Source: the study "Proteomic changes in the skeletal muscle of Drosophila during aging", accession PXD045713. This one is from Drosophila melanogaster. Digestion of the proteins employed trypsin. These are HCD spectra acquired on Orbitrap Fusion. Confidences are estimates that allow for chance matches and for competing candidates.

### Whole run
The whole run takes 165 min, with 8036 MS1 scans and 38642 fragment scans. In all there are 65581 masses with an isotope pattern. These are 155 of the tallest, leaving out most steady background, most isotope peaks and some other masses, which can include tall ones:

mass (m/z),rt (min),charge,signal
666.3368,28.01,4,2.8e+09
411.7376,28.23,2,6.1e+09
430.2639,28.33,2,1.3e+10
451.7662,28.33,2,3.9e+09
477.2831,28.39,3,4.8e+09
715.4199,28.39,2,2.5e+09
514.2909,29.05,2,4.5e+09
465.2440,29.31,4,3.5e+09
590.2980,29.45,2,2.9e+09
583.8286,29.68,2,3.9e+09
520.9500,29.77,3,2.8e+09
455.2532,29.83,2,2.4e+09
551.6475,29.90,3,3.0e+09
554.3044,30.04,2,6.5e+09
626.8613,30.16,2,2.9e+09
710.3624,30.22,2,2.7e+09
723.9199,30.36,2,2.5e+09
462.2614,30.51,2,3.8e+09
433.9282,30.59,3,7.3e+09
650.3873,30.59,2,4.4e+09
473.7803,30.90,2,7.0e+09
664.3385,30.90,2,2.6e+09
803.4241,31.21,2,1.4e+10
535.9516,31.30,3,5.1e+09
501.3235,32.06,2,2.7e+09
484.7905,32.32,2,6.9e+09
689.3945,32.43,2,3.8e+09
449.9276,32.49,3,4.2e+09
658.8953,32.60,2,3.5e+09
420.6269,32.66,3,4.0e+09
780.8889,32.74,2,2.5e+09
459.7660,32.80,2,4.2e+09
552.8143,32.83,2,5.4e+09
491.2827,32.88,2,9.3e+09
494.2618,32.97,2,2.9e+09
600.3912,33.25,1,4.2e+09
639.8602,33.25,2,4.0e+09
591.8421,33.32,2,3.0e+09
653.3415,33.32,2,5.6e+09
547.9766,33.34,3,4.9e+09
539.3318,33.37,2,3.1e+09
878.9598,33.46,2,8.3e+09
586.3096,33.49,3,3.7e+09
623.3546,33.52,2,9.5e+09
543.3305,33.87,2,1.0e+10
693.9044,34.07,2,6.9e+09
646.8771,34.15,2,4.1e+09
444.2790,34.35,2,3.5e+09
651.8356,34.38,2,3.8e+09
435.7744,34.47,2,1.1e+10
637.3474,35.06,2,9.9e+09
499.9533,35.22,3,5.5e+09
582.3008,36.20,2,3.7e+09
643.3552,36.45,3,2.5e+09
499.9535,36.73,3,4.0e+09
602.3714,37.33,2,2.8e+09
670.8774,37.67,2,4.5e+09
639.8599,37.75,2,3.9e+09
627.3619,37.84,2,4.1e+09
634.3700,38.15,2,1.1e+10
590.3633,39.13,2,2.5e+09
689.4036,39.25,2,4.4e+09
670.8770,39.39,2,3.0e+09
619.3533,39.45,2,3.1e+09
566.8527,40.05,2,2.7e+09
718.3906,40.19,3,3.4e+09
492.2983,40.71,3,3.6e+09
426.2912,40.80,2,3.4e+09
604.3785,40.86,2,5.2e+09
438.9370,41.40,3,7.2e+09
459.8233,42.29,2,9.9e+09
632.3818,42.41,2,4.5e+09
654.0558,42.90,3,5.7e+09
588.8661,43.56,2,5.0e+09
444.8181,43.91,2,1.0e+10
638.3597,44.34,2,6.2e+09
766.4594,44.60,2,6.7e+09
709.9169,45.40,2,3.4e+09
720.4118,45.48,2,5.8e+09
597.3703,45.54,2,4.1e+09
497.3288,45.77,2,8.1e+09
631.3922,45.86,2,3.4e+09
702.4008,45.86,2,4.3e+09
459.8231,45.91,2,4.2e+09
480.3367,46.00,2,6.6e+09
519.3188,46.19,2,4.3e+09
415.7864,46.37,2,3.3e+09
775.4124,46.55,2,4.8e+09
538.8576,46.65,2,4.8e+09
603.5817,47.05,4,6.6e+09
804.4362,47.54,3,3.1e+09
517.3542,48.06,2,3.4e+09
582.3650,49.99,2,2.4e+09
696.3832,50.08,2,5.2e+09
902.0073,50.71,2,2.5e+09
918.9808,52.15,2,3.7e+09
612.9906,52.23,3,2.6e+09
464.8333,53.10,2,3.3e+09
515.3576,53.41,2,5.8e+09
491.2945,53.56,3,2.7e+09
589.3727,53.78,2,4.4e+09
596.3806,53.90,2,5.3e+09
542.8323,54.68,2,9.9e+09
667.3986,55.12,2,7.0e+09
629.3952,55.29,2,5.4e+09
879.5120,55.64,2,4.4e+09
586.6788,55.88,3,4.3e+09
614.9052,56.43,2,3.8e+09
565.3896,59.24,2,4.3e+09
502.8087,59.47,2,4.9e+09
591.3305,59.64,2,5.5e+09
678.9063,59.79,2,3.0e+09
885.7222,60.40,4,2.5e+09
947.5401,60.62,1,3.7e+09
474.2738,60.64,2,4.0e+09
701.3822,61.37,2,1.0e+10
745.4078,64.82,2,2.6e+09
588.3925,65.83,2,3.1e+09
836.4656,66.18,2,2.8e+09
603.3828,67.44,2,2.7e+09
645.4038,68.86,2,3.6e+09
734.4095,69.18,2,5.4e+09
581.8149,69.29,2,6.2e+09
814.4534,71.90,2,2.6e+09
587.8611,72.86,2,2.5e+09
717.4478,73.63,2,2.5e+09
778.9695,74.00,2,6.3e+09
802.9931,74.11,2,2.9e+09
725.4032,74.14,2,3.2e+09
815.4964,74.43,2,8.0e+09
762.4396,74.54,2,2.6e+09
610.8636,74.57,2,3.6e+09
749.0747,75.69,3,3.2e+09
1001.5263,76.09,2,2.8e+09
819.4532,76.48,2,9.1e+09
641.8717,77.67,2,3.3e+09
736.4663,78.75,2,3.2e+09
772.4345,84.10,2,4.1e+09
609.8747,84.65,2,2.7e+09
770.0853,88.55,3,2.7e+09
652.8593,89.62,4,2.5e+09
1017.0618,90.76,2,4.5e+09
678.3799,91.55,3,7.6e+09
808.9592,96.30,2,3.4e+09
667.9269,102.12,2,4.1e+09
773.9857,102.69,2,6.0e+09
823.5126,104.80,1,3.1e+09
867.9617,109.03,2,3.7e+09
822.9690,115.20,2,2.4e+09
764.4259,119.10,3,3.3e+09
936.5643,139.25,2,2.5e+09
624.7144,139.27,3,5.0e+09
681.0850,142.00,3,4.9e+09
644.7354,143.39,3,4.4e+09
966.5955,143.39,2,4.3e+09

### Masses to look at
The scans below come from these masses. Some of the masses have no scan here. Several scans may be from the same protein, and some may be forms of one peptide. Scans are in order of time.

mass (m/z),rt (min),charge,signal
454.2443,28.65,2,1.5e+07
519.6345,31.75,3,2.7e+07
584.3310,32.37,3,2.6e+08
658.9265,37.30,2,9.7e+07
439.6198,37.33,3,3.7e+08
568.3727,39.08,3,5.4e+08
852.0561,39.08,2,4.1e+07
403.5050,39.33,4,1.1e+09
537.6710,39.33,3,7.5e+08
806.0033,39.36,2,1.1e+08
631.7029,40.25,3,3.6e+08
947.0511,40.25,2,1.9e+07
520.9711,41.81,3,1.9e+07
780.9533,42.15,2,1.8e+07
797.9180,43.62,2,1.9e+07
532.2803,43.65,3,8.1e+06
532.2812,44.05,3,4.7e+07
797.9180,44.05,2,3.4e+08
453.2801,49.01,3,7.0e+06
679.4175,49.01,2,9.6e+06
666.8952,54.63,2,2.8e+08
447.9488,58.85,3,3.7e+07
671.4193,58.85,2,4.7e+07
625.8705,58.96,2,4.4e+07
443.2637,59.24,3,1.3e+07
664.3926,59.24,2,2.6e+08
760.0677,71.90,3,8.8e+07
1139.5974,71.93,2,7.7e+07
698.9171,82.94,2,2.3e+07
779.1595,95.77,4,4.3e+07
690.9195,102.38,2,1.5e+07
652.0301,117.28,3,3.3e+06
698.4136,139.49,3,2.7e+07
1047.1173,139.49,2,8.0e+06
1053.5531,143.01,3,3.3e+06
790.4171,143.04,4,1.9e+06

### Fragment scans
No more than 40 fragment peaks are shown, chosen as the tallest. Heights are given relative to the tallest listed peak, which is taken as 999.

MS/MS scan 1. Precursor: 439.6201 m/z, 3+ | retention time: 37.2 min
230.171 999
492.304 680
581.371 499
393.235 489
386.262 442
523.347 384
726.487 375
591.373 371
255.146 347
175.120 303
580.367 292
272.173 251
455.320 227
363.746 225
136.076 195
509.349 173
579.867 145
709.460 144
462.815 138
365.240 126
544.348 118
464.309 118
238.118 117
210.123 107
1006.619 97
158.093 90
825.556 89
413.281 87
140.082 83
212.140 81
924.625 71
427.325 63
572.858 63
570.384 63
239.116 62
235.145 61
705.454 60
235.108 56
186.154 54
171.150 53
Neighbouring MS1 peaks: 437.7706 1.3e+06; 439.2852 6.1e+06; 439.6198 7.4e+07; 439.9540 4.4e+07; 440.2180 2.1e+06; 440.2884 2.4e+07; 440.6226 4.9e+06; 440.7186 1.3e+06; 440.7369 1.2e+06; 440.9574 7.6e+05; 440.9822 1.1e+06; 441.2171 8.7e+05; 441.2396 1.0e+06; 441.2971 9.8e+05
Interpreted peaks:
ion	m/z
y1 +R	175.120
y2 +P	272.173
y4 +PK[TMT6plex]	726.487
y4^2+	363.746
y5 +V	825.556
y5^2+	413.281
y6 +V	924.625
y6^2+	462.815
b1 +[TMT6plex]-Y	393.235
b2 +V	492.304
b3 +V	591.373
b5^2+ +PK[TMT6plex]	523.347
y1-NH3	158.093
y2-NH3	255.146
y4-NH3	709.460
a1	365.240
a2	464.309
internal PK[TMT6plex]-CO	427.325
internal PK[TMT6plex]	455.320
immonium Y	136.076
tag ion	230.171
Potential peptides: {"[TMT6plex]-YVVPK[TMT6plex]PR": "very strong, 99%"}

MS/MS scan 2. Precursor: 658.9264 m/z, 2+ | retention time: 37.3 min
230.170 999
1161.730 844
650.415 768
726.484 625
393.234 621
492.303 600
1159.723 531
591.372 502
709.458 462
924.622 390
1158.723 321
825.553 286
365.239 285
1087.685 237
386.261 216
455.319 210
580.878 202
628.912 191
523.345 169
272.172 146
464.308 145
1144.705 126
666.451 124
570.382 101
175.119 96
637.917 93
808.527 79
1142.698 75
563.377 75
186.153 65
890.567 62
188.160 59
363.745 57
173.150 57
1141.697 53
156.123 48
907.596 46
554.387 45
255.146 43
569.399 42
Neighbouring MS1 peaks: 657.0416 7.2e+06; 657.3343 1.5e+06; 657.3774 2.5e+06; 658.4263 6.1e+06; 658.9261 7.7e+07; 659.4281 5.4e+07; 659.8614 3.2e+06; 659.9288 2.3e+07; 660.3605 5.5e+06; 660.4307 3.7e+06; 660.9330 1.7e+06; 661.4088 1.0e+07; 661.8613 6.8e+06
Same neutral mass as scan 1, in a different charge state and at about the same time. The peaks in common include scan 1's b3, b5^2+, y1, y2, y4, y4^2+, y5 and y6.
Interpreted peaks:
ion	m/z
y1 +R	175.119
y2 +P	272.172
y4 +PK[TMT6plex]	726.484
y4^2+	363.745
y5 +V	825.553
y6 +V	924.622
b1 +[TMT6plex]-Y	393.234
b2 +V	492.303
b3 +V	591.372
b5^2+ +PK[TMT6plex]	523.345
y2-NH3	255.146
y4-NH3	709.458
y5-NH3	808.527
y6-NH3	907.596
a1	365.239
a2	464.308
a3	563.377
p-NH3^2+	650.415
internal PK[TMT6plex]	455.319
internal VPK[TMT6plex]	554.387
tag ion	230.170
Potential peptides: {"[TMT6plex]-YVVPK[TMT6plex]PR": "very strong, 98%"}

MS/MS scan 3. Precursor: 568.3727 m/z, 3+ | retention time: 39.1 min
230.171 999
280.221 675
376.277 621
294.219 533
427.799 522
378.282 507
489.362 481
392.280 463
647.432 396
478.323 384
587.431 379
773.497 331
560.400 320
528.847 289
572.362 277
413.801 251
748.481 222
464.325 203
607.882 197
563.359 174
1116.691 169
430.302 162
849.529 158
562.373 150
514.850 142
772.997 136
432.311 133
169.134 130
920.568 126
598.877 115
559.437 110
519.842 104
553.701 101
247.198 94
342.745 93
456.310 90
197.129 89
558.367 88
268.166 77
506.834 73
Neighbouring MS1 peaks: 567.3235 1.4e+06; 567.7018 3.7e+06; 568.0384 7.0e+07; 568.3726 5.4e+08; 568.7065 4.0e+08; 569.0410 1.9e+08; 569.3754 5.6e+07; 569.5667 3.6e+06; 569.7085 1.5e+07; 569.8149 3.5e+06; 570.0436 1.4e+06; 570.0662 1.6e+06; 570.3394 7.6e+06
Interpreted peaks:
ion	m/z
y1 +K[TMT6plex]	376.277
y2 +L	489.362
y3 +A	560.400
y4 +S	647.432
y5 +T	748.481
y6 +T	849.529
y7 +A	920.568
y9 +PV	1116.691
b1 +[TMT6plex]-K[TMT6plex]	587.431
b1^2+	294.219
b2^2+ +P	342.745
b3^2+ +V	392.280
b4^2+ +A	427.799
b5^2+ +T	478.323
b6^2+ +T	528.847
b7^2+ +S	572.362
b8^2+ +A	607.882
b6-H2O^2+	519.842
b7-H2O^2+	563.359
b8-H2O^2+	598.877
a1	559.437
p-H2O^3+	562.373
internal PV-CO	169.134
internal PV	197.129
internal PVA	268.166
tag ion	230.171
Potential peptides: {"[TMT6plex]-K[TMT6plex]PVATTSALK[TMT6plex]": "very strong, 99%"}

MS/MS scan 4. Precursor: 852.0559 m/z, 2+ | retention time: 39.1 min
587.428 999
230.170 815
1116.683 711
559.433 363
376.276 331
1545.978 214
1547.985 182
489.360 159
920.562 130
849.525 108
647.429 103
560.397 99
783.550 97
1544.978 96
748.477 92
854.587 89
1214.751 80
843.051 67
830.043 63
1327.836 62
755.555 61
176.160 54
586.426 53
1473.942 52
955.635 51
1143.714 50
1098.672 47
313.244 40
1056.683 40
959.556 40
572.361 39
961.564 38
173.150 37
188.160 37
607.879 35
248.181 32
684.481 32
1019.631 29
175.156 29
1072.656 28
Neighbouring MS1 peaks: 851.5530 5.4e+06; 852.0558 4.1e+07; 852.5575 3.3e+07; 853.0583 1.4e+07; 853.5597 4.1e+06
Same neutral mass as scan 3, in a different charge state and at about the same time. Recurring here: scan 3's y1, y2, y3, y4, y5, y6, y7 and y9.
Interpreted peaks:
ion	m/z
y1 +K[TMT6plex]	376.276
y2 +L	489.360
y3 +A	560.397
y4 +S	647.429
y5 +T	748.477
y6 +T	849.525
y7 +A	920.562
y8 +V	1019.631
y9 +P	1116.683
b1 +[TMT6plex]-K[TMT6plex]	587.428
b2 +P	684.481
b3 +V	783.550
b4 +A	854.587
b5 +T	955.635
b6 +T	1056.683
b7 +S	1143.714
b7^2+	572.361
b8 +A	1214.751
b8^2+	607.879
b9 +L	1327.836
y9-H2O	1098.672
a1	559.433
a3	755.555
p-H2O^2+	843.051
tag ion	230.170
Potential peptides: {"[TMT6plex]-K[TMT6plex]PVATTSALK[TMT6plex]": "very strong, 99%"}

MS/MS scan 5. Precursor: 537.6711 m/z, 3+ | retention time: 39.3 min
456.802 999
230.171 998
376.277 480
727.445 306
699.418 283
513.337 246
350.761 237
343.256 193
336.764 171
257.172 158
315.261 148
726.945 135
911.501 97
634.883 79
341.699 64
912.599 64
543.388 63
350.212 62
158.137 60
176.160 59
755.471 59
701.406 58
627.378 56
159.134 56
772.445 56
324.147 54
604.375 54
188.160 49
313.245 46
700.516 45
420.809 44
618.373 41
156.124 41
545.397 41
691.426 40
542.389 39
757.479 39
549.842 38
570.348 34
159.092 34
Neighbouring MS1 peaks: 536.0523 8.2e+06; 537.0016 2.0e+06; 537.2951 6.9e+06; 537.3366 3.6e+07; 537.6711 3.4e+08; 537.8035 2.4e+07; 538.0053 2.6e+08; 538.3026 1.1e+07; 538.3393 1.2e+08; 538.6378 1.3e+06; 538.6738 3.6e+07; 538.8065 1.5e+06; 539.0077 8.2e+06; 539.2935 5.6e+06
Interpreted peaks:
ion	m/z
y1 +K[TMT6plex]	376.277
y2 +H	513.337
y2^2+	257.172
y3 +W	699.418
y3^2+	350.212
y5 +PD	911.501
y6^2+ +K[TMT6plex]	634.883
b1 +[TMT6plex]-I	343.256
b2 +K[TMT6plex]	700.516
b2^2+	350.761
b4 +PD	912.599
b4^2+	456.802
b5^2+ +W	549.842
b6^2+ +H	618.373
y3-NH3^2+	341.699
a1	315.261
internal WH	324.147
internal K[TMT6plex]PD	570.348
immonium W	159.092
tag ion	230.171
Potential peptides: {"[TMT6plex]-IK[TMT6plex]PDWHK[TMT6plex]": "very strong, 99%"}

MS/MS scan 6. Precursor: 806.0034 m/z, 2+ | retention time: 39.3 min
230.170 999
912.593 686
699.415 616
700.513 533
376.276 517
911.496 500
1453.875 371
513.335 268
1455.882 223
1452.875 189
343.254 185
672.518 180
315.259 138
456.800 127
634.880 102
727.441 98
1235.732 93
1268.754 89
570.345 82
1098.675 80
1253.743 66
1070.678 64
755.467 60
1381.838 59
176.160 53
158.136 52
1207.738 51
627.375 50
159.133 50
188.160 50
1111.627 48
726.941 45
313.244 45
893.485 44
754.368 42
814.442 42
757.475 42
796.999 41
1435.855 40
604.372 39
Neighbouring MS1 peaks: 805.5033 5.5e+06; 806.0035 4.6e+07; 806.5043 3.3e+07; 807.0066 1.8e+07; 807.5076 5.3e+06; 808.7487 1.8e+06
The same neutral mass as scan 5, in a different charge state and at about the same time. The peaks in common include that scan's b2, b4, b4^2+, y1, y2, y3, y5 and y6^2+.
Interpreted peaks:
ion	m/z
y1 +K[TMT6plex]	376.276
y2 +H	513.335
y3 +W	699.415
y4 +D	814.442
y5 +P	911.496
y6 +K[TMT6plex]	1268.754
y6^2+	634.880
b1 +[TMT6plex]-I	343.254
b2 +K[TMT6plex]	700.513
b4 +PD	912.593
b4^2+	456.800
b5 +W	1098.675
b6 +H	1235.732
y5-H2O	893.485
a1	315.259
a2	672.518
a5	1070.678
a6	1207.738
p-H2O^2+	796.999
internal K[TMT6plex]PD	570.345
tag ion	230.170
Potential peptides: {"[TMT6plex]-IK[TMT6plex]PDWHK[TMT6plex]": "very strong, 99%"}

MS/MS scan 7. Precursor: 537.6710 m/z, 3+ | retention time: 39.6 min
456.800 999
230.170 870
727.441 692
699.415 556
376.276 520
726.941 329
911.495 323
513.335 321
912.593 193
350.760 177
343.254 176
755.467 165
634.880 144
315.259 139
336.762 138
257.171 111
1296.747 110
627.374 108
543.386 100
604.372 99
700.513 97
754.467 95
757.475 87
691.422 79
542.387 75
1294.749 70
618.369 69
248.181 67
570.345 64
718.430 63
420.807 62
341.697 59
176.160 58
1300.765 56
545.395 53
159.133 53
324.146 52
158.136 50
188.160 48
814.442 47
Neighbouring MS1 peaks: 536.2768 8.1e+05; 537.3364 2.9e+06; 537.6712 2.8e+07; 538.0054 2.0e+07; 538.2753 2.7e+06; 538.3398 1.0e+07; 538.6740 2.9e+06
Same precursor as scan 5 and at about the same time. The peaks in common include that scan's b4^2+, b6^2+, y1, y2, y2^2+, y3, y5 and y6^2+.
Interpreted peaks:
ion	m/z
y1 +K[TMT6plex]	376.276
y2 +H	513.335
y2^2+	257.171
y3 +W	699.415
y4 +D	814.442
y5 +P	911.495
y6^2+ +K[TMT6plex]	634.880
b1 +[TMT6plex]-I	343.254
b2 +K[TMT6plex]	700.513
b2^2+	350.760
b4 +PD	912.593
b4^2+	456.800
b6^2+ +WH	618.369
y3-NH3^2+	341.697
a1	315.259
internal WH	324.146
internal K[TMT6plex]PD	570.345
tag ion	230.170
Potential peptides: {"[TMT6plex]-IK[TMT6plex]PDWHK[TMT6plex]": "very strong, 99%"}

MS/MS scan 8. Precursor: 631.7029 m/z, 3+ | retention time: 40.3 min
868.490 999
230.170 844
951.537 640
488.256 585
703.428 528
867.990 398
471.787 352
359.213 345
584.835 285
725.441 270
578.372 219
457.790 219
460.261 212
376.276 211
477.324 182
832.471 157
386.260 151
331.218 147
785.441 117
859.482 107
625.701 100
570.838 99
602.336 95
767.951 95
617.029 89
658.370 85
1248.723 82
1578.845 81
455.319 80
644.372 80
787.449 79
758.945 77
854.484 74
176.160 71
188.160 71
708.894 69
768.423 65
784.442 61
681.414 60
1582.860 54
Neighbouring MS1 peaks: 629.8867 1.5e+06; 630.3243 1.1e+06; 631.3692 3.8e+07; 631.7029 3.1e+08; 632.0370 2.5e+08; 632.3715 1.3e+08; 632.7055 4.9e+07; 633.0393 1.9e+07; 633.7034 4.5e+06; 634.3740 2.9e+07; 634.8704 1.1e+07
Interpreted peaks:
ion	m/z
y1 +K[TMT6plex]	376.276
y2 +T	477.324
y3 +T	578.372
y4 +F	725.441
y5 +E	854.484
y6 +P	951.537
y8^2+ +PK[TMT6plex]	703.428
y9^2+ +E	767.951
b1 +[TMT6plex]-E	359.213
b2 +E	488.256
b4^2+ +PK[TMT6plex]	471.787
b6^2+ +PE	584.835
b7^2+ +F	658.370
b8^2+ +T	708.894
y9-H2O^2+	758.945
a1	331.218
a2	460.261
p-H2O^3+	625.701
internal PK[TMT6plex]	455.319
internal EPK[TMT6plex]P	681.414
tag ion	230.170
Potential peptides: {"[TMT6plex]-EEPK[TMT6plex]PEFTTK[TMT6plex]": "very strong, 99%"}

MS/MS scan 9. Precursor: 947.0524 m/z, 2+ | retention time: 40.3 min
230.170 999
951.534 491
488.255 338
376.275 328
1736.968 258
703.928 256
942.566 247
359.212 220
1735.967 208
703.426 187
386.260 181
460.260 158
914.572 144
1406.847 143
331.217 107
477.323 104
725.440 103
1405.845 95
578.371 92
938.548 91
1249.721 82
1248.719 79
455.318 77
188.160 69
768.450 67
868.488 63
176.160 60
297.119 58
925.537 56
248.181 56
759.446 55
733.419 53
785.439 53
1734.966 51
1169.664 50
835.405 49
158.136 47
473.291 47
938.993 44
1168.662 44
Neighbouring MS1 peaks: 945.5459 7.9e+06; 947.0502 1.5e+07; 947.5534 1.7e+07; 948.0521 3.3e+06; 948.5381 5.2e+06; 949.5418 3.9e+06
Same neutral mass as scan 8, at another charge and at about the same time. Recurring here: that scan's b1, b2, y1, y2, y3, y4, y6 and y8^2+.
Interpreted peaks:
ion	m/z
y1 +K[TMT6plex]	376.275
y2 +T	477.323
y3 +T	578.371
y4 +F	725.440
y6 +PE	951.534
y8 +PK[TMT6plex]	1405.845
y8^2+	703.426
b1 +[TMT6plex]-E	359.212
b2 +E	488.255
b4 +PK[TMT6plex]	942.566
b6 +PE	1168.662
b4-NH3	925.537
a1	331.217
a2	460.260
a4	914.572
internal PK[TMT6plex]	455.318
tag ion	230.170
y8^2+ isotope	703.928
b6 isotope	1169.664
y8 isotope	1406.847
Potential peptides: {"[TMT6plex]-EEPK[TMT6plex]PEFTTK[TMT6plex]": "very strong, 99%"}

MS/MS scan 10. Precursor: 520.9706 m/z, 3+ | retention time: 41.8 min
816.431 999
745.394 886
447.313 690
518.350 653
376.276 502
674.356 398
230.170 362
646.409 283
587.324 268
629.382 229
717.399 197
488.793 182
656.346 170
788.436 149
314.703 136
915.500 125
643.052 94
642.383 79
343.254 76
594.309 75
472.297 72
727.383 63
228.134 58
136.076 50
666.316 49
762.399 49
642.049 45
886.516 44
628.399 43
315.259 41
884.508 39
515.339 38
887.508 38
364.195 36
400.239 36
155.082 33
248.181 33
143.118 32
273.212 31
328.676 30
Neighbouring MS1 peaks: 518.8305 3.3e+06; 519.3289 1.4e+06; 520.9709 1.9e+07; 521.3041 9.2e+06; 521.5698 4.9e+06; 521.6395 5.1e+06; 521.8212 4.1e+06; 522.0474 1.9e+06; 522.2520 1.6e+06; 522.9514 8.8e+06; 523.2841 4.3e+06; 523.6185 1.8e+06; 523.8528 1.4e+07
Interpreted peaks:
ion	m/z
y1 +K[TMT6plex]	376.276
y2 +A	447.313
y3 +A	518.350
y4 +Q	646.409
b1 +[TMT6plex]-L	343.254
b2 +E	472.297
b3 +D	587.324
b4 +S	674.356
b5 +A	745.394
b6 +A	816.431
b7 +V	915.500
y4-H2O	628.399
y4-NH3	629.382
b4-H2O	656.346
b5-H2O	727.383
a1	315.259
a5	717.399
a6	788.436
a7	887.508
internal VQ	228.134
tag ion	230.170
Potential peptides: {"[TMT6plex]-LEDSAAVQAAK[TMT6plex]": "very strong, 99%"}

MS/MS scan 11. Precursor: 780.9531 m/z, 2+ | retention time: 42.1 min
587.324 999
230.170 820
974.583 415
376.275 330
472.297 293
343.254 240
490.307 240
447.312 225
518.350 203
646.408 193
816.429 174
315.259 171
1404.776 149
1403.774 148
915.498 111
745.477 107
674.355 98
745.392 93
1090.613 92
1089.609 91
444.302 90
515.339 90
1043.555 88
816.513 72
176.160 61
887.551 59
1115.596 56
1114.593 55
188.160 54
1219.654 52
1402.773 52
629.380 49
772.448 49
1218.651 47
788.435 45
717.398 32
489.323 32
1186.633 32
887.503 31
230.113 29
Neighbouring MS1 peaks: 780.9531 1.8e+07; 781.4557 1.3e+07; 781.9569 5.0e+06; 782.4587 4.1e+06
The same neutral mass as scan 10, at another charge and at about the same time. Recurring here: that scan's b4, b5, b6, b7, y1, y2, y3 and y4.
Interpreted peaks:
ion	m/z
y1 +K[TMT6plex]	376.275
y2 +A	447.312
y3 +A	518.350
y4 +Q	646.408
y5 +V	745.477
y6 +A	816.513
y7 +A	887.551
y8 +S	974.583
y9 +D	1089.609
y10 +E	1218.651
b1 +[TMT6plex]-L	343.254
b2 +E	472.297
b3 +D	587.324
b4 +S	674.355
b5 +A	745.392
b6 +A	816.429
b7 +V	915.498
b8 +Q	1043.555
b9 +A	1114.593
y4-NH3	629.380
a1	315.259
a2	444.302
a5	717.398
a6	788.435
a7	887.503
internal SAA	230.113
tag ion	230.170
y9 isotope	1090.613
b9 isotope	1115.596
y10 isotope	1219.654
Potential peptides: {"[TMT6plex]-LEDSAAVQAAK[TMT6plex]": "very strong, 99%"}

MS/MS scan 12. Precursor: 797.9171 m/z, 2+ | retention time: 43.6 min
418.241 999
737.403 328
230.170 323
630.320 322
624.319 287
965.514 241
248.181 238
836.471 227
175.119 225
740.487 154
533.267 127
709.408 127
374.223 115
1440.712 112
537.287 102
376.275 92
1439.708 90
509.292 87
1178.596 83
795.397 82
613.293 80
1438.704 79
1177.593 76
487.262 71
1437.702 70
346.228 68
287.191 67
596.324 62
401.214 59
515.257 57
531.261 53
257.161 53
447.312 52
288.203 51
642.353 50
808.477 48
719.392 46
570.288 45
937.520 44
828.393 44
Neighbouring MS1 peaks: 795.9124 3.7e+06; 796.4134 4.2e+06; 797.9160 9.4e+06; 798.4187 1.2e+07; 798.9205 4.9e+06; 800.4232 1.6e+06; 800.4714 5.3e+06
Interpreted peaks:
ion	m/z
y1 +R	175.119
y4 +GSV	418.241
y5 +D	533.267
y6 +P	630.320
b1 +[TMT6plex]-G	287.191
b2 +S	374.223
b3 +Y	537.287
b4 +S	624.319
b5 +L	737.403
b6 +V	836.471
b7 +E	965.514
b9 +PD	1177.593
y2-NH3	257.161
y4-NH3	401.214
y5-H2O	515.257
y6-NH3	613.293
b5-H2O	719.392
a2	346.228
a3	509.292
a4	596.324
a5	709.408
a6	808.477
a7	937.520
tag ion	230.170
b9 isotope	1178.596
Potential peptides: {"[TMT6plex]-GSYSLVEPDGSVR": "very strong, 99%"}

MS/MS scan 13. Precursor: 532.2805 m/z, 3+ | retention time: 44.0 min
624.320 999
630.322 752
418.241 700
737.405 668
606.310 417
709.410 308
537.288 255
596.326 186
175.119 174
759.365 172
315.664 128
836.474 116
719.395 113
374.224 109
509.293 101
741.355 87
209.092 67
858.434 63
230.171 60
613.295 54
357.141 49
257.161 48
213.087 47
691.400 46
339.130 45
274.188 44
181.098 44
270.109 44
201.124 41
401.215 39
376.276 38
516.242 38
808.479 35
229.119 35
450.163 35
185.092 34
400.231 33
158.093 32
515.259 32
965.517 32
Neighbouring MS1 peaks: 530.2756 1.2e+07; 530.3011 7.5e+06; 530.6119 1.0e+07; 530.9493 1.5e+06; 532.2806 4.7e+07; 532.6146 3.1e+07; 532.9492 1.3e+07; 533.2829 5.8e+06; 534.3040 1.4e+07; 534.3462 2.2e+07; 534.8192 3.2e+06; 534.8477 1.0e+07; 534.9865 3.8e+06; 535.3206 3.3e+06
The same neutral mass as scan 12, in a different charge state and at about the same time. Shared peaks include that scan's b3, b4, b5, b6, b7, y1, y4 and y6.
Interpreted peaks:
ion	m/z
y1 +R	175.119
y2 +V	274.188
y4 +GS	418.241
y6 +PD	630.322
y6^2+	315.664
y7 +E	759.365
y8 +V	858.434
b2 +[TMT6plex]-GS	374.224
b3 +Y	537.288
b4 +S	624.320
b5 +L	737.405
b6 +V	836.474
b7 +E	965.517
y1-NH3	158.093
y2-NH3	257.161
y4-H2O	400.231
y4-NH3	401.215
y5-H2O	515.259
y5-NH3	516.242
y6-NH3	613.295
y7-H2O	741.355
b4-H2O	606.310
b5-H2O	719.395
a3	509.293
a4	596.326
a5	709.410
a6	808.479
internal PD-CO	185.092
internal SL	201.124
internal PD	213.087
internal VE	229.119
internal PDG	270.109
internal PDGS	357.141
tag ion	230.171
Potential peptides: {"[TMT6plex]-GSYSLVEPDGSVR": "very strong, 99%"}

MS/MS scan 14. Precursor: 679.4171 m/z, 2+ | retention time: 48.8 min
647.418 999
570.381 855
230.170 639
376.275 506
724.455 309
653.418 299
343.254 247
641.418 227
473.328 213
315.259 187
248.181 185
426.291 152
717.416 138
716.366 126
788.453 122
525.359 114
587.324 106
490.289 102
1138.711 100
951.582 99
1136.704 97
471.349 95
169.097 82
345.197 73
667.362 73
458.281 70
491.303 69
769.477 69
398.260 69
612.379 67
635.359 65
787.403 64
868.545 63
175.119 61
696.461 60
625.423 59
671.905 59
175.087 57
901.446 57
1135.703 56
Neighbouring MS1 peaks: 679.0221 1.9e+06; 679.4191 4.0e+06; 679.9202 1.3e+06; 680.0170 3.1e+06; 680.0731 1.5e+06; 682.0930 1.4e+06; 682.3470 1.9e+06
Interpreted peaks:
ion	m/z
y1 +K[TMT6plex]	376.275
y2 +P	473.328
y3 +P	570.381
y4 +A	641.418
y5 +Q	769.477
y6 +V	868.545
b1 +[TMT6plex]-L	343.254
b2 +M[Oxidation]	490.289
b4 +VQ	717.416
b5 +A	788.453
y7-CH4SO	951.582
b2-CH4SO	426.291
b3-CH4SO	525.359
b4-CH4SO	653.418
b5-CH4SO	724.455
a1	315.259
p-CH4SO^2+	647.418
tag ion	230.170
Potential peptides: {"[TMT6plex]-LM[Oxidation]VQAPPK[TMT6plex]": "very strong, 99%"}

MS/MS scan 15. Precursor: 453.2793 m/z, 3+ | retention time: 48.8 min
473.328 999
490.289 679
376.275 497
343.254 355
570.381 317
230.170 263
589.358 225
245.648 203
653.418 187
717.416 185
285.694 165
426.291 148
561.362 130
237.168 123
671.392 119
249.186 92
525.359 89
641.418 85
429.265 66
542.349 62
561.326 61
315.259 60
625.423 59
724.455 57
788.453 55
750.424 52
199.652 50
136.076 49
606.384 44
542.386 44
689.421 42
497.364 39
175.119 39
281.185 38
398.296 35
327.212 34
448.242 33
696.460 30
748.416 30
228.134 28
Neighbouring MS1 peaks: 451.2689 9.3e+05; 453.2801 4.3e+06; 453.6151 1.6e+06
The same neutral mass as scan 14, at another charge and at about the same time. The peaks in common include scan 14's b1, b2, b4, b5, y1, y2, y3 and y4.
Interpreted peaks:
ion	m/z
y1 +K[TMT6plex]	376.275
y2 +P	473.328
y2^2+	237.168
y3 +P	570.381
y3^2+	285.694
y4 +A	641.418
b1 +[TMT6plex]-L	343.254
b2 +M[Oxidation]	490.289
b3 +V	589.358
b4 +Q	717.416
b5 +A	788.453
b2-CH4SO	426.291
b3-CH4SO	525.359
b4-CH4SO	653.418
b5-CH4SO	724.455
a1	315.259
a3	561.362
a4	689.421
internal VQ	228.134
tag ion	230.170
Potential peptides: {"[TMT6plex]-LM[Oxidation]VQAPPK[TMT6plex]": "very strong, 99%"}

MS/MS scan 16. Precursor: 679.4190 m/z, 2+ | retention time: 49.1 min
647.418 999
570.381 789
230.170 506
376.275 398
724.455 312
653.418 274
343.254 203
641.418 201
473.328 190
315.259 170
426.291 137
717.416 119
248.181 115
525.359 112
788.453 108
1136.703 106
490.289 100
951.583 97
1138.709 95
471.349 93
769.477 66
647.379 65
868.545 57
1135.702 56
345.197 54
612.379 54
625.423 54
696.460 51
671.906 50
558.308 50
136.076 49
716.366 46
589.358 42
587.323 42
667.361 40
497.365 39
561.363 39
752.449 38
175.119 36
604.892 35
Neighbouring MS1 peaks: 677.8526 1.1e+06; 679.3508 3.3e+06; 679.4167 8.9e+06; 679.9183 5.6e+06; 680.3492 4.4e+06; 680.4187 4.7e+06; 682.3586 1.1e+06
Same precursor as scan 14 and at about the same time. Recurring here: scan 14's b4, b5, y1, y2, y3, y4, y5 and y6.
Interpreted peaks:
ion	m/z
y1 +K[TMT6plex]	376.275
y2 +P	473.328
y3 +P	570.381
y4 +A	641.418
y5 +Q	769.477
y6 +V	868.545
b1 +[TMT6plex]-L	343.254
b2 +M[Oxidation]	490.289
b3 +V	589.358
b4 +Q	717.416
b5 +A	788.453
y5-NH3	752.449
y7-CH4SO	951.583
b2-CH4SO	426.291
b3-CH4SO	525.359
b4-CH4SO	653.418
b5-CH4SO	724.455
a1	315.259
a3	561.363
p-CH4SO^2+	647.418
tag ion	230.170
Potential peptides: {"[TMT6plex]-LM[Oxidation]VQAPPK[TMT6plex]": "very strong, 99%"}

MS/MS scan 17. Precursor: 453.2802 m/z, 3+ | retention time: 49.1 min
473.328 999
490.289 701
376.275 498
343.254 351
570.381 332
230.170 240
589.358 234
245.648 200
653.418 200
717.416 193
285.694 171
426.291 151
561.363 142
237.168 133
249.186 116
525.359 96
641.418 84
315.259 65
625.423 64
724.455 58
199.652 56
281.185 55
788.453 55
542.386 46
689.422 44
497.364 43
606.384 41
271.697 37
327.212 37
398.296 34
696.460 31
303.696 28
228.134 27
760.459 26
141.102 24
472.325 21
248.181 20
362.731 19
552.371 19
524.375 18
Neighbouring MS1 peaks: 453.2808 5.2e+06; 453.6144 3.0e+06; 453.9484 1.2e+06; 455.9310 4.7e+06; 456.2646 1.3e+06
The same neutral mass as scan 14, in a different charge state and at about the same time. Shared peaks include that scan's b1, b2, b4, b5, y1, y2, y3 and y4.
Interpreted peaks:
ion	m/z
y1 +K[TMT6plex]	376.275
y2 +P	473.328
y2^2+	237.168
y3 +P	570.381
y3^2+	285.694
y4 +A	641.418
b1 +[TMT6plex]-L	343.254
b2 +M[Oxidation]	490.289
b3 +V	589.358
b4 +Q	717.416
b5 +A	788.453
y3-H2O	552.371
b2-CH4SO	426.291
b3-CH4SO	525.359
b4-CH4SO	653.418
b5-CH4SO	724.455
a1	315.259
a3	561.363
a4	689.422
a5	760.459
internal VQ	228.134
tag ion	230.170
Potential peptides: {"[TMT6plex]-LM[Oxidation]VQAPPK[TMT6plex]": "very strong, 99%"}

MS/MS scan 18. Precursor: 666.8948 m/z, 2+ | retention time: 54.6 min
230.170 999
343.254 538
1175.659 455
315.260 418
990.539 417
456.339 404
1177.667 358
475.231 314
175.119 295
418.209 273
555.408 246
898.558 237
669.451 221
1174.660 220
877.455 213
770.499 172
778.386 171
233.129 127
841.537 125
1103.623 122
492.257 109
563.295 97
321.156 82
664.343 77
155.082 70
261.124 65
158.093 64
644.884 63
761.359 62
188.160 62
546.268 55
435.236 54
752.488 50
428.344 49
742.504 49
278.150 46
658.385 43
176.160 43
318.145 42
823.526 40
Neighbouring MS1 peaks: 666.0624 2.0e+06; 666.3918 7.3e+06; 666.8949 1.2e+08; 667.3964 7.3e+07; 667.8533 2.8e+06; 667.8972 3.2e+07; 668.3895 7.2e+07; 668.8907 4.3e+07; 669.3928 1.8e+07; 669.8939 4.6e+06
Interpreted peaks:
ion	m/z
y1 +R	175.119
y3 +PY	435.236
y4 +G	492.257
y5 +A	563.295
y6 +T	664.343
y7 +N	778.386
y8 +V	877.455
y9 +L	990.539
b1 +[TMT6plex]-I	343.254
b2 +L	456.339
b3 +V	555.408
b4 +N	669.451
b5 +T	770.499
b6 +A	841.537
b7 +G	898.558
y1-NH3	158.093
y2-NH3	321.156
y3-NH3	418.209
y4-NH3	475.231
y5-NH3	546.268
y7-NH3	761.359
b5-H2O	752.488
b6-H2O	823.526
a1	315.260
a2	428.344
a5	742.504
p-NH3^2+	658.385
internal GP	155.082
internal PY-CO	233.129
internal PY	261.124
internal GPY	318.145
tag ion	230.170
Potential peptides: {"[TMT6plex]-ILVNTAGPYR": "very strong, 99%"}

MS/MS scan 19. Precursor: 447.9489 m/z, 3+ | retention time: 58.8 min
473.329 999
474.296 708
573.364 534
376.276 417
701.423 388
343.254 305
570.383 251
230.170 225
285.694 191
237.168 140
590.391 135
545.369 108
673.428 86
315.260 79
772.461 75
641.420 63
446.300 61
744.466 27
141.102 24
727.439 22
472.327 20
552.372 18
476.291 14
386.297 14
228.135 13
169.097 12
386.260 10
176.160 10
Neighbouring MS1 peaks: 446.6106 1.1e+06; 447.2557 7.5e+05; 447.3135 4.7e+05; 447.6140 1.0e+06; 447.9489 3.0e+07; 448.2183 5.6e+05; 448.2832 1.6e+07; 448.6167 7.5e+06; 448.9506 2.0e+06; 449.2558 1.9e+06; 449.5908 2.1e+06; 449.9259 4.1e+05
Against scan 15, this peptide measures about 15.99 Da lighter. Shared peaks include scan 15's b1, y1, y2, y2^2+, y3, y3^2+ and y4. Shifted by that mass: scan 15's b2 to 474.296, b3 to 573.364, b4 to 701.423, b5 to 772.461.
Interpreted peaks:
ion	m/z
y1 +K[TMT6plex]	376.276
y2 +P	473.329
y2^2+	237.168
y3 +P	570.383
y3^2+	285.694
y4 +A	641.420
b1 +[TMT6plex]-L	343.254
b2 +M	474.296
b3 +V	573.364
b4 +Q	701.423
b5 +A	772.461
y3-H2O	552.372
a1	315.260
a2	446.300
a3	545.369
a4	673.428
a5	744.466
internal AP-CO	141.102
internal AP	169.097
internal VQ	228.135
tag ion	230.170
Potential peptides: {"[TMT6plex]-LMVQAPPK[TMT6plex]": "very strong, 99%"}

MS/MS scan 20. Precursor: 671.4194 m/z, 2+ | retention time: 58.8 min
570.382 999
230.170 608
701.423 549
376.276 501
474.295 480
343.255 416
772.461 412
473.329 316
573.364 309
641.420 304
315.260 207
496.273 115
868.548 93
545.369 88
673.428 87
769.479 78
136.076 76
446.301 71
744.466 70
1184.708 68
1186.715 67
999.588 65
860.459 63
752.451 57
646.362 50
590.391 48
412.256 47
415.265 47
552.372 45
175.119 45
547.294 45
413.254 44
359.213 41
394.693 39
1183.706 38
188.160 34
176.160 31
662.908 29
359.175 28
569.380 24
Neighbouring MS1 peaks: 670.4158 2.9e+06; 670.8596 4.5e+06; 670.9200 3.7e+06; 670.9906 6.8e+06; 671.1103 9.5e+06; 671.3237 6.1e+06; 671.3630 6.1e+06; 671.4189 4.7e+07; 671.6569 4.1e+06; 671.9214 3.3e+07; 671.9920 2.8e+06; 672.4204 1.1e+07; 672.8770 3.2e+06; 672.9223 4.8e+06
Same neutral mass as scan 19, at another charge and at about the same time. Recurring here: scan 19's b2, b3, b4, b5, y1, y2, y3 and y4.
Interpreted peaks:
ion	m/z
y1 +K[TMT6plex]	376.276
y2 +P	473.329
y3 +P	570.382
y4 +A	641.420
y5 +Q	769.479
y6 +V	868.548
y7 +M	999.588
b1 +[TMT6plex]-L	343.255
b2 +M	474.295
b3 +V	573.364
b4 +Q	701.423
b5 +A	772.461
y3-H2O	552.372
y5-NH3	752.451
a1	315.260
a2	446.301
a3	545.369
a4	673.428
a5	744.466
p-NH3^2+	662.908
internal MVQ	359.175
tag ion	230.170
Potential peptides: {"[TMT6plex]-LMVQAPPK[TMT6plex]": "very strong, 99%"}

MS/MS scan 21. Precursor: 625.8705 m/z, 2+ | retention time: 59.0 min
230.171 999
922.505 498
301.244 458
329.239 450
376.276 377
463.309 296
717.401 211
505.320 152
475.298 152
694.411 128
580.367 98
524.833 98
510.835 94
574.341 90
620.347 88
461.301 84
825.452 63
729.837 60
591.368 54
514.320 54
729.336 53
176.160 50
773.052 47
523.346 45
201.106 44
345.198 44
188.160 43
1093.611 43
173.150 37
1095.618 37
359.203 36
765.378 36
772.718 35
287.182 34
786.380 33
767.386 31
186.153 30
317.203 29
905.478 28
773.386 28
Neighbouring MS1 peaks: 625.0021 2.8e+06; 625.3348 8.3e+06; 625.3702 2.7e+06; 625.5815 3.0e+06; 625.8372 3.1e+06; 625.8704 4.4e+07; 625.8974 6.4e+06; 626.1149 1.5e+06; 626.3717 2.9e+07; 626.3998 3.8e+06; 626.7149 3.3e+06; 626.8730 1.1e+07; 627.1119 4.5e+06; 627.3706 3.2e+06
Interpreted peaks:
ion	m/z
y1 +K[TMT6plex]	376.276
y2 +F	523.346
y3 +G	580.367
y4 +N	694.411
y5 +M	825.452
y6 +P	922.505
b1 +[TMT6plex]-V	329.239
y6-NH3	905.478
a1	301.244
tag ion	230.171
Potential peptides: {"[TMT6plex]-VPMNGFK[TMT6plex]": "very strong, 99%"}

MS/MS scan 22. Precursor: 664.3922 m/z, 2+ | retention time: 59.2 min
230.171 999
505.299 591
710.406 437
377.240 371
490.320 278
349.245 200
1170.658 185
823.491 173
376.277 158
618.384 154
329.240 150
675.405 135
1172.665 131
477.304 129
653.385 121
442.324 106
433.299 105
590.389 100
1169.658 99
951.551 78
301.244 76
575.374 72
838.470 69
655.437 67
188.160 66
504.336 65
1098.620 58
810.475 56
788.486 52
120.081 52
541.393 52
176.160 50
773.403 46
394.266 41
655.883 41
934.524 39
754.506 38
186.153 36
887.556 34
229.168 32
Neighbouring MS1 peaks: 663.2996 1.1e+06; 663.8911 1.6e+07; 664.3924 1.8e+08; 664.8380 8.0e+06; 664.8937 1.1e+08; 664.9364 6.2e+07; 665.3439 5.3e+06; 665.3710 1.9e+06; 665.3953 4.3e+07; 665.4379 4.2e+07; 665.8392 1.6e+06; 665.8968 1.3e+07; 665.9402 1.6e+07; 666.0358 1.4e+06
Interpreted peaks:
ion	m/z
y1 +K[TMT6plex]	376.277
y2 +G	433.299
y3 +G	490.320
y4 +Y	653.385
y5 +G	710.406
y6 +I	823.491
y7 +Q	951.551
b1 +[TMT6plex]-F	377.240
b2 +Q	505.299
b3 +I	618.384
b4 +G	675.405
b5 +Y	838.470
y7-NH3	934.524
a1	349.245
a2	477.304
a3	590.389
a5	810.475
p-NH3^2+	655.883
immonium F	120.081
tag ion	230.171
Potential peptides: {"[TMT6plex]-FQIGYGGK[TMT6plex]": "very strong, 99%"}
Further peaks fit a co-eluting peptide: [TMT6plex]-VIVNVAGAK[TMT6plex] [z=2] - b2 442.324, y3 504.336, b3 541.393, y4 575.374, b4 655.437, b5 754.506, y6 788.486, y7 887.556

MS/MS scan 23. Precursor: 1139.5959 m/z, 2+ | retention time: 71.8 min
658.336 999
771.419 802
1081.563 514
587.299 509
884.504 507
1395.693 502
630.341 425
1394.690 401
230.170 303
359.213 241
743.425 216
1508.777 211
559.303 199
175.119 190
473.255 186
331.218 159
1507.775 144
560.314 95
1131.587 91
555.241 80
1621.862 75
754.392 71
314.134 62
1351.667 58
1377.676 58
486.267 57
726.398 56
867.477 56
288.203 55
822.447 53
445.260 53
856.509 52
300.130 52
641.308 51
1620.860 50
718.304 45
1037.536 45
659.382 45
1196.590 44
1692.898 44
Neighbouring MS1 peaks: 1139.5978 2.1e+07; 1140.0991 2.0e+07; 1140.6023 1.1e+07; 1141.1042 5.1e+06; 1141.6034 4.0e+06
Interpreted peaks:
ion	m/z
y1 +R	175.119
y2 +L	288.203
y5 +GNT	560.314
y6 +V	659.382
y7 +Y	822.447
y10 +SAT	1081.563
y11 +D	1196.590
y13 +PT	1394.690
y14 +L	1507.775
y14^2+	754.392
y15 +I	1620.860
b1 +[TMT6plex]-E	359.213
b2 +N	473.255
b3 +N	587.299
b4 +A	658.336
b5 +I	771.419
b6 +L	884.504
y4-NH3	486.267
y13-NH3	1377.676
b4-NH3	641.308
b6-NH3	867.477
a1	331.218
a2	445.260
a3	559.303
a4	630.341
a5	743.425
a6	856.509
internal NNA	300.130
internal PTD	314.134
tag ion	230.170
y13 isotope	1395.693
y14 isotope	1508.777
y15 isotope	1621.862
Potential peptides: {"[TMT6plex]-ENNAILPTDSATYVGNTLR": "very strong, 99%"}

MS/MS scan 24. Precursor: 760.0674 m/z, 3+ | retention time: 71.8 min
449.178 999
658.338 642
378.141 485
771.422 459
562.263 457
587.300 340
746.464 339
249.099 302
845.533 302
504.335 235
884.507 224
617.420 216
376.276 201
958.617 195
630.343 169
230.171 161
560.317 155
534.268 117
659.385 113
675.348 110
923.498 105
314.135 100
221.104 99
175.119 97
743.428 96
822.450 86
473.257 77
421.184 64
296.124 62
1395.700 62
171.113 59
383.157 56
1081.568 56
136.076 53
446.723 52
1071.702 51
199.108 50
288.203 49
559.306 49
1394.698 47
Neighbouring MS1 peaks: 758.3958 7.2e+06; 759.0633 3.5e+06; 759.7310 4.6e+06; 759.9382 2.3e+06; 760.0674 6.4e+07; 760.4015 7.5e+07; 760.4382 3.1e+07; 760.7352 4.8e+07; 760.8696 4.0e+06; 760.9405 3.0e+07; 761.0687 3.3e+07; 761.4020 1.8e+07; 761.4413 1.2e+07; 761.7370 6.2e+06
Same neutral mass as scan 23, in a different charge state and at about the same time. The peaks in common include scan 23's b6, y1, y2, y5, y6, y7, y10 and y13.
Interpreted peaks:
ion	m/z
y1 +R	175.119
y2 +L	288.203
y5 +GNT	560.317
y6 +V	659.385
y7 +Y	822.450
y8 +T	923.498
y10 +SA	1081.568
y13 +PTD	1394.698
b2 +[TMT6plex]-EN	473.257
b3 +N	587.300
b4 +A	658.338
b5 +I	771.422
b6 +L	884.507
a3	559.306
a4	630.343
a5	743.428
internal PTD-H2O	296.124
internal PTD	314.135
immonium Y	136.076
tag ion	230.171
y13 isotope	1395.700
Potential peptides: {"[TMT6plex]-ENNAILPTDSATYVGNTLR": "very strong, 99%"}

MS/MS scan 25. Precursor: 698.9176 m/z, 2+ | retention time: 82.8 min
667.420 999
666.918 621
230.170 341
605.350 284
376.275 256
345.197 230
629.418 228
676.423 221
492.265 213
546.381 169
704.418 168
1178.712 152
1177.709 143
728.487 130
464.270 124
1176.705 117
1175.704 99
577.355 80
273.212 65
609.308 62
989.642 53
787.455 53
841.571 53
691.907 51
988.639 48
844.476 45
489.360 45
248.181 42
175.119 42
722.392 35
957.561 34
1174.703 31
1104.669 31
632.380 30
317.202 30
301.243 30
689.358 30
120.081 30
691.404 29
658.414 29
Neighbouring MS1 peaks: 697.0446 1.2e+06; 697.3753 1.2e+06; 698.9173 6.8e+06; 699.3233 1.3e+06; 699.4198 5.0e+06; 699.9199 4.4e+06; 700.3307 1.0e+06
Interpreted peaks:
ion	m/z
y1 +K[TMT6plex]	376.275
y2 +L	489.360
y3 +G	546.381
b1 +[TMT6plex]-D	345.197
b2 +F	492.265
b3 +L	605.350
b4 +V	704.418
y4-CH4SO	629.418
y5-CH4SO	728.487
y6-CH4SO	841.571
y7-CH4SO	988.639
b5-CH4SO	787.455
b6-CH4SO	844.476
b7-CH4SO	957.561
a1	317.202
a2	464.270
a3	577.355
a4	676.423
p-CH4SO^2+	666.918
immonium F	120.081
tag ion	230.170
p-CH4SO^2+ isotope	667.420
y7-CH4SO isotope	989.642
Potential peptides: {"[TMT6plex]-DFLVM[Oxidation]GLK[TMT6plex]": "very strong, 99%"}

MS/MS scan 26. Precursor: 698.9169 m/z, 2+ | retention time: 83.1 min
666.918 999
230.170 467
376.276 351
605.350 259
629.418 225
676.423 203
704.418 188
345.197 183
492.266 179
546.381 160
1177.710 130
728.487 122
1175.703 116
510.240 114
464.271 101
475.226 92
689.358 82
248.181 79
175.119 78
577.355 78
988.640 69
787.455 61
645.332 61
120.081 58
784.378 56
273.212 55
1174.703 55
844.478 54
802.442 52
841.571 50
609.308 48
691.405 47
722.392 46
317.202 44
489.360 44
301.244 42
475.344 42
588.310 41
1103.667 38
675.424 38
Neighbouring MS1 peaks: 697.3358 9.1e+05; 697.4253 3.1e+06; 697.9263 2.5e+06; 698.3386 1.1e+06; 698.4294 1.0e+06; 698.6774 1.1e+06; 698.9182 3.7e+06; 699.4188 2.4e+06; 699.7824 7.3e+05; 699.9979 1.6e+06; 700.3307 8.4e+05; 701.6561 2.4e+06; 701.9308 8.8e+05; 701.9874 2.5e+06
The same precursor as scan 25 and at about the same time. Shared peaks include that scan's b1, b2, b3, b4, y1, y2 and y3.
Interpreted peaks:
ion	m/z
y1 +K[TMT6plex]	376.276
y2 +L	489.360
y3 +G	546.381
b1 +[TMT6plex]-D	345.197
b2 +F	492.266
b3 +L	605.350
b4 +V	704.418
y4-CH4SO	629.418
y5-CH4SO	728.487
y6-CH4SO	841.571
y7-CH4SO	988.640
b5-CH4SO	787.455
b6-CH4SO	844.478
a1	317.202
a2	464.271
a3	577.355
a4	676.423
p-CH4SO^2+	666.918
immonium F	120.081
tag ion	230.170
Potential peptides: {"[TMT6plex]-DFLVM[Oxidation]GLK[TMT6plex]": "very strong, 99%"}

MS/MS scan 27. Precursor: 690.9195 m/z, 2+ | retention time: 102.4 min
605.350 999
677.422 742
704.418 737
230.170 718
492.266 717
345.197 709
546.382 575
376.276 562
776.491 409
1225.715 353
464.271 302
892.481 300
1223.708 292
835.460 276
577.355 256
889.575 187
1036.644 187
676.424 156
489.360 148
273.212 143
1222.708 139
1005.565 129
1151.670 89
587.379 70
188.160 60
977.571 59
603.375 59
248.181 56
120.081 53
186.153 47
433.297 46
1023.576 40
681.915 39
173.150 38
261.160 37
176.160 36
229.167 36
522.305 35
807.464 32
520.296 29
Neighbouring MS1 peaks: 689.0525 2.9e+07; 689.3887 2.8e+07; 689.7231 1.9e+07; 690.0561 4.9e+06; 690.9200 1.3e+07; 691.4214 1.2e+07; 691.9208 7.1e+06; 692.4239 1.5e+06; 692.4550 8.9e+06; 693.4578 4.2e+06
Relative to scan 26, this peptide measures about 15.99 Da lighter. Shared peaks include scan 26's b1, b2, b3, b4, y1, y2 and y3.
Interpreted peaks:
ion	m/z
y1 +K[TMT6plex]	376.276
y2 +L	489.360
y3 +G	546.382
y4 +M	677.422
y5 +V	776.491
y6 +L	889.575
y7 +F	1036.644
b1 +[TMT6plex]-D	345.197
b2 +F	492.266
b3 +L	605.350
b4 +V	704.418
b5 +M	835.460
b6 +G	892.481
b7 +L	1005.565
a2	464.271
a3	577.355
a4	676.424
a5	807.464
a7	977.571
p-H2O^2+	681.915
internal FL	261.160
immonium F	120.081
tag ion	230.170
Potential peptides: {"[TMT6plex]-DFLVMGLK[TMT6plex]": "very strong, 99%"}

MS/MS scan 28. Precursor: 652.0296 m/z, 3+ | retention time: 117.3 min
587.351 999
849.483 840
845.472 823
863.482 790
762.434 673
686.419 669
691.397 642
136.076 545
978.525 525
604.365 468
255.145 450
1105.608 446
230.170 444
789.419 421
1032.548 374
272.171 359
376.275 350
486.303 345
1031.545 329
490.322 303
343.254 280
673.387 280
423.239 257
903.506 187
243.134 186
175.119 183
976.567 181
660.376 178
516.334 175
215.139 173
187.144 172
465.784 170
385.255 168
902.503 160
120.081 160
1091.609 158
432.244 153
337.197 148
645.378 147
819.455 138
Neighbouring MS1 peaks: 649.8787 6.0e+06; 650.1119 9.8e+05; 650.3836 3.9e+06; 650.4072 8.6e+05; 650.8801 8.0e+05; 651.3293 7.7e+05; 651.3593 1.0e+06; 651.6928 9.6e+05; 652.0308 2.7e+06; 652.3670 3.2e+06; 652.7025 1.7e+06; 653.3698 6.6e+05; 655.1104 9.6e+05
Interpreted peaks:
ion	m/z
y1 +R	175.119
y2 +P	272.171
y3 +L	385.255
y4 +T	486.303
y5 +T	587.351
y6 +V	686.419
y7 +Y	849.483
y8 +E	978.525
y9 +L	1091.609
b1 +[TMT6plex]-I	343.254
b2 +F	490.322
b3 +N	604.365
b4 +S	691.397
b5 +A	762.434
b6 +T	863.482
b7 +L	976.567
b8 +E	1105.608
y2-NH3	255.145
b4-H2O	673.387
b6-H2O	845.472
internal TL-CO	187.144
internal TL	215.139
internal LE	243.134
immonium F	120.081
immonium Y	136.076
tag ion	230.170
Potential peptides: {"[TMT6plex]-IFNSATLEYVTTLPR": "strong, 90%"}
Further peaks fit a co-eluting peptide: [TMT6plex]-TLTDELEVIEGM[Oxidation]K[TMT6plex] [z=3] - y1 376.275, b4 660.376, b5 789.419, b6 902.503, b7 1031.545

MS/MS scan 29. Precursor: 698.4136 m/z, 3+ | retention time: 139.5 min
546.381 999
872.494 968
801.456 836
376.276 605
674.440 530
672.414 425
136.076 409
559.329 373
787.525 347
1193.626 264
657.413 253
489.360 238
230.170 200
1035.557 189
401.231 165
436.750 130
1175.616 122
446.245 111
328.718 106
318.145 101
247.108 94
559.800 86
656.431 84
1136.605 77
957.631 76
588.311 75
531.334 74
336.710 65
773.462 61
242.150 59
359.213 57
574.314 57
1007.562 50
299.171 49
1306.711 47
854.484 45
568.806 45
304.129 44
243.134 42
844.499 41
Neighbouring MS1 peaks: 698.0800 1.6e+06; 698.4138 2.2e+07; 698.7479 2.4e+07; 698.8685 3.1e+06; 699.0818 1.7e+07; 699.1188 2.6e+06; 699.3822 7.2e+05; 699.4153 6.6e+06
Interpreted peaks:
ion	m/z
y1 +K[TMT6plex]	376.276
y2 +L	489.360
y3 +G	546.381
y4 +Q	674.440
y5 +I	787.525
y7 +GI	957.631
b1 +[TMT6plex]-E	359.213
b2 +S	446.245
b3 +I	559.329
b4 +L	672.414
b5 +E	801.456
b6 +A	872.494
b7 +Y	1035.557
b8 +T	1136.605
b9 +G	1193.626
b10 +I	1306.711
y4-H2O	656.431
y4-NH3	657.413
b6-H2O	854.484
b9-H2O	1175.616
a3	531.334
a5	773.462
a6	844.499
a7	1007.562
internal IQ	242.150
internal LE	243.134
internal IQG	299.171
immonium Y	136.076
tag ion	230.170
Potential peptides: {"[TMT6plex]-ESILEAYTGIIQGLK[TMT6plex]": "very strong, 99%"}

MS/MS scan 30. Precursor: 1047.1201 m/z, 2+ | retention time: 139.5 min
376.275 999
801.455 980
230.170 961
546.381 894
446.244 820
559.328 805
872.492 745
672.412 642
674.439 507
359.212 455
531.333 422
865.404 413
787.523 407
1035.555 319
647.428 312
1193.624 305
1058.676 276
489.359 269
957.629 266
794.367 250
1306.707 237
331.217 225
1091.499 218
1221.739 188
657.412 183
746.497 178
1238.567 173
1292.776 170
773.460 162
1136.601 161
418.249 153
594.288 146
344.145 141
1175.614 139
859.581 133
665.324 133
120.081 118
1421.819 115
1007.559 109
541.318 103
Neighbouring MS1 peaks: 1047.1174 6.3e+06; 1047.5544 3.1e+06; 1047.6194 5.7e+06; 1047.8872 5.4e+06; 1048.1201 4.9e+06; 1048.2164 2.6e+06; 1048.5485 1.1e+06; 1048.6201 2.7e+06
Same neutral mass as scan 29, at another charge and at about the same time. Recurring here: that scan's b9, b10, y1, y2, y3, y4, y5 and y7.
Interpreted peaks:
ion	m/z
y1 +K[TMT6plex]	376.275
y2 +L	489.359
y3 +G	546.381
y4 +Q	674.439
y5 +I	787.523
y7 +GI	957.629
y8 +T	1058.676
y9 +Y	1221.739
y10 +A	1292.776
y11 +E	1421.819
b1 +[TMT6plex]-E	359.212
b2 +S	446.244
b3 +I	559.328
b4 +L	672.412
b5 +E	801.455
b6 +A	872.492
b7 +Y	1035.555
b8 +T	1136.601
b9 +G	1193.624
b10 +I	1306.707
y4-NH3	657.412
b3-H2O	541.318
b9-H2O	1175.614
a1	331.217
a2	418.249
a3	531.333
a5	773.460
a7	1007.559
tag ion	230.170
Potential peptides: {"[TMT6plex]-ESILEAYTGIIQGLK[TMT6plex]": "very strong, 99%"}

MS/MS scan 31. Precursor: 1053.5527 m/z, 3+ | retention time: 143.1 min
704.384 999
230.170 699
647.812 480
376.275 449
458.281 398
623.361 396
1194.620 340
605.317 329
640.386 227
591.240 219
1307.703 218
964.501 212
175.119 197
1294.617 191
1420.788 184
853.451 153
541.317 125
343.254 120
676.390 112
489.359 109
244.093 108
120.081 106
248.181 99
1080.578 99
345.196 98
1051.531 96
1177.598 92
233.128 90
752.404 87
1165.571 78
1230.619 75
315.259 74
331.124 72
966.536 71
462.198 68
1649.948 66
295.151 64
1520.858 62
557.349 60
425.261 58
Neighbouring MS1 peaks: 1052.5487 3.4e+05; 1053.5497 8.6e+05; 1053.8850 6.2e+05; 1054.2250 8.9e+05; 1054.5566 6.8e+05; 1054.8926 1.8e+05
Interpreted peaks:
ion	m/z
y1 +R	175.119
y3 +IH	425.261
y5 +PT	623.361
y6 +E	752.404
y7 +T	853.451
y8 +L	966.536
y9 +N	1080.578
y10 +N	1194.620
y11 +I	1307.703
y12 +L	1420.788
b1 +[TMT6plex]-D	345.196
b2 +L	458.281
b3 +M[Oxidation]	605.317
b4 +V	704.384
b6 +PY	964.501
b7 +S	1051.531
b8 +N	1165.571
b9 +E	1294.617
y2-NH3	295.151
y10-NH3	1177.598
b3-CH4SO	541.317
b4-CH4SO	640.386
b9-CH4SO	1230.619
a4	676.390
internal NE	244.093
internal SNE	331.124
internal PYSN	462.198
internal PYSNE	591.240
tag ion	230.170
Potential peptides: {"[TMT6plex]-DLM[Oxidation]VPYSNEIMTVLINNLTEPTIHR": "very strong, 99%"}

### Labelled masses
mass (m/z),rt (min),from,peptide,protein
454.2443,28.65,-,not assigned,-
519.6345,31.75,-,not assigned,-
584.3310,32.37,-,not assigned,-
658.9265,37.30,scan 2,[TMT6plex]-YVVPK[TMT6plex]PR,Mpcp1
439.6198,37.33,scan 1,[TMT6plex]-YVVPK[TMT6plex]PR,Mpcp1
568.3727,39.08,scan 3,[TMT6plex]-K[TMT6plex]PVATTSALK[TMT6plex],sals
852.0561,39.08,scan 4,[TMT6plex]-K[TMT6plex]PVATTSALK[TMT6plex],sals
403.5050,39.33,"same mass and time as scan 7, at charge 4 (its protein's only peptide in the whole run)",[TMT6plex]-IK[TMT6plex]PDWHK[TMT6plex],Trxr1 (rests on one peptide)
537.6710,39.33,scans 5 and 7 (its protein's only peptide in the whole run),[TMT6plex]-IK[TMT6plex]PDWHK[TMT6plex],Trxr1 (rests on one peptide)
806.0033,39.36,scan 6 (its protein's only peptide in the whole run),[TMT6plex]-IK[TMT6plex]PDWHK[TMT6plex],Trxr1 (rests on one peptide)
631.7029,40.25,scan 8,[TMT6plex]-EEPK[TMT6plex]PEFTTK[TMT6plex],sals
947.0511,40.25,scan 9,[TMT6plex]-EEPK[TMT6plex]PEFTTK[TMT6plex],sals
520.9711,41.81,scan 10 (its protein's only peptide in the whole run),[TMT6plex]-LEDSAAVQAAK[TMT6plex],Cpr57A (rests on one peptide)
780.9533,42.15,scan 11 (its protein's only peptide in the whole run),[TMT6plex]-LEDSAAVQAAK[TMT6plex],Cpr57A (rests on one peptide)
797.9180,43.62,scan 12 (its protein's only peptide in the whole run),[TMT6plex]-GSYSLVEPDGSVR,Cpr62Bc (rests on one peptide)
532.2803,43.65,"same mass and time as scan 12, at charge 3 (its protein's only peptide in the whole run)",[TMT6plex]-GSYSLVEPDGSVR,Cpr62Bc (rests on one peptide)
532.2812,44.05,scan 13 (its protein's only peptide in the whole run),[TMT6plex]-GSYSLVEPDGSVR,Cpr62Bc (rests on one peptide)
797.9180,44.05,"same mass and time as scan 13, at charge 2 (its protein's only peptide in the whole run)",[TMT6plex]-GSYSLVEPDGSVR,Cpr62Bc (rests on one peptide)
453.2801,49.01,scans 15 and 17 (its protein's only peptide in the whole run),[TMT6plex]-LM[Oxidation]VQAPPK[TMT6plex],MnM (rests on one peptide)
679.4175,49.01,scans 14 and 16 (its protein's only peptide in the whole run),[TMT6plex]-LM[Oxidation]VQAPPK[TMT6plex],MnM (rests on one peptide)
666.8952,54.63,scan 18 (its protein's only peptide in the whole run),[TMT6plex]-ILVNTAGPYR,Sccpdh2 (rests on one peptide)
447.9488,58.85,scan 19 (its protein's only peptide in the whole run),[TMT6plex]-LMVQAPPK[TMT6plex],MnM (rests on one peptide)
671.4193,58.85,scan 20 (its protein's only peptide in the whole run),[TMT6plex]-LMVQAPPK[TMT6plex],MnM (rests on one peptide)
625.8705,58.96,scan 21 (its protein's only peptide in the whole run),[TMT6plex]-VPMNGFK[TMT6plex],Nedd4 (rests on one peptide)
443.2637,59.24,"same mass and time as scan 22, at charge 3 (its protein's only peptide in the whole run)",[TMT6plex]-FQIGYGGK[TMT6plex],Ribokinase (O77425) (rests on one peptide)
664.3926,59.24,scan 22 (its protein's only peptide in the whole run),[TMT6plex]-FQIGYGGK[TMT6plex],Ribokinase (O77425) (rests on one peptide)
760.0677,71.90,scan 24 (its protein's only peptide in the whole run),[TMT6plex]-ENNAILPTDSATYVGNTLR,Lac (rests on one peptide)
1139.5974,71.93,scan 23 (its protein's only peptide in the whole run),[TMT6plex]-ENNAILPTDSATYVGNTLR,Lac (rests on one peptide)
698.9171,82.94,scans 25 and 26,[TMT6plex]-DFLVM[Oxidation]GLK[TMT6plex],Fs(2)Ket
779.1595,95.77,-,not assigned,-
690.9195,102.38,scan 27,[TMT6plex]-DFLVMGLK[TMT6plex],Fs(2)Ket
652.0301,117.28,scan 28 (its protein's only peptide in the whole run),[TMT6plex]-IFNSATLEYVTTLPR,Wdr62 (rests on one peptide)
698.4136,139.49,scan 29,[TMT6plex]-ESILEAYTGIIQGLK[TMT6plex],Fs(2)Ket
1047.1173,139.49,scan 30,[TMT6plex]-ESILEAYTGIIQGLK[TMT6plex],Fs(2)Ket
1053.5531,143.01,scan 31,[TMT6plex]-DLM[Oxidation]VPYSNEIMTVLINNLTEPTIHR,Fs(2)Ket
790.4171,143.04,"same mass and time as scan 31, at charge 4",[TMT6plex]-DLM[Oxidation]VPYSNEIMTVLINNLTEPTIHR,Fs(2)Ket

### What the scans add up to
- Scans 3, 4, 8 and 9: 2 peptides of Sarcomere length short, isoform B (sals, Q9VGN4). These scans cover residues 139-148 and 325-334 of its 935 residues.
- Scans 25, 26, 27, 29, 30 and 31: 3 peptides of Importin subunit beta (Fs(2)Ket, O18388). These scans cover residues 658-665, 689-713 and 769-783 of its 884 residues.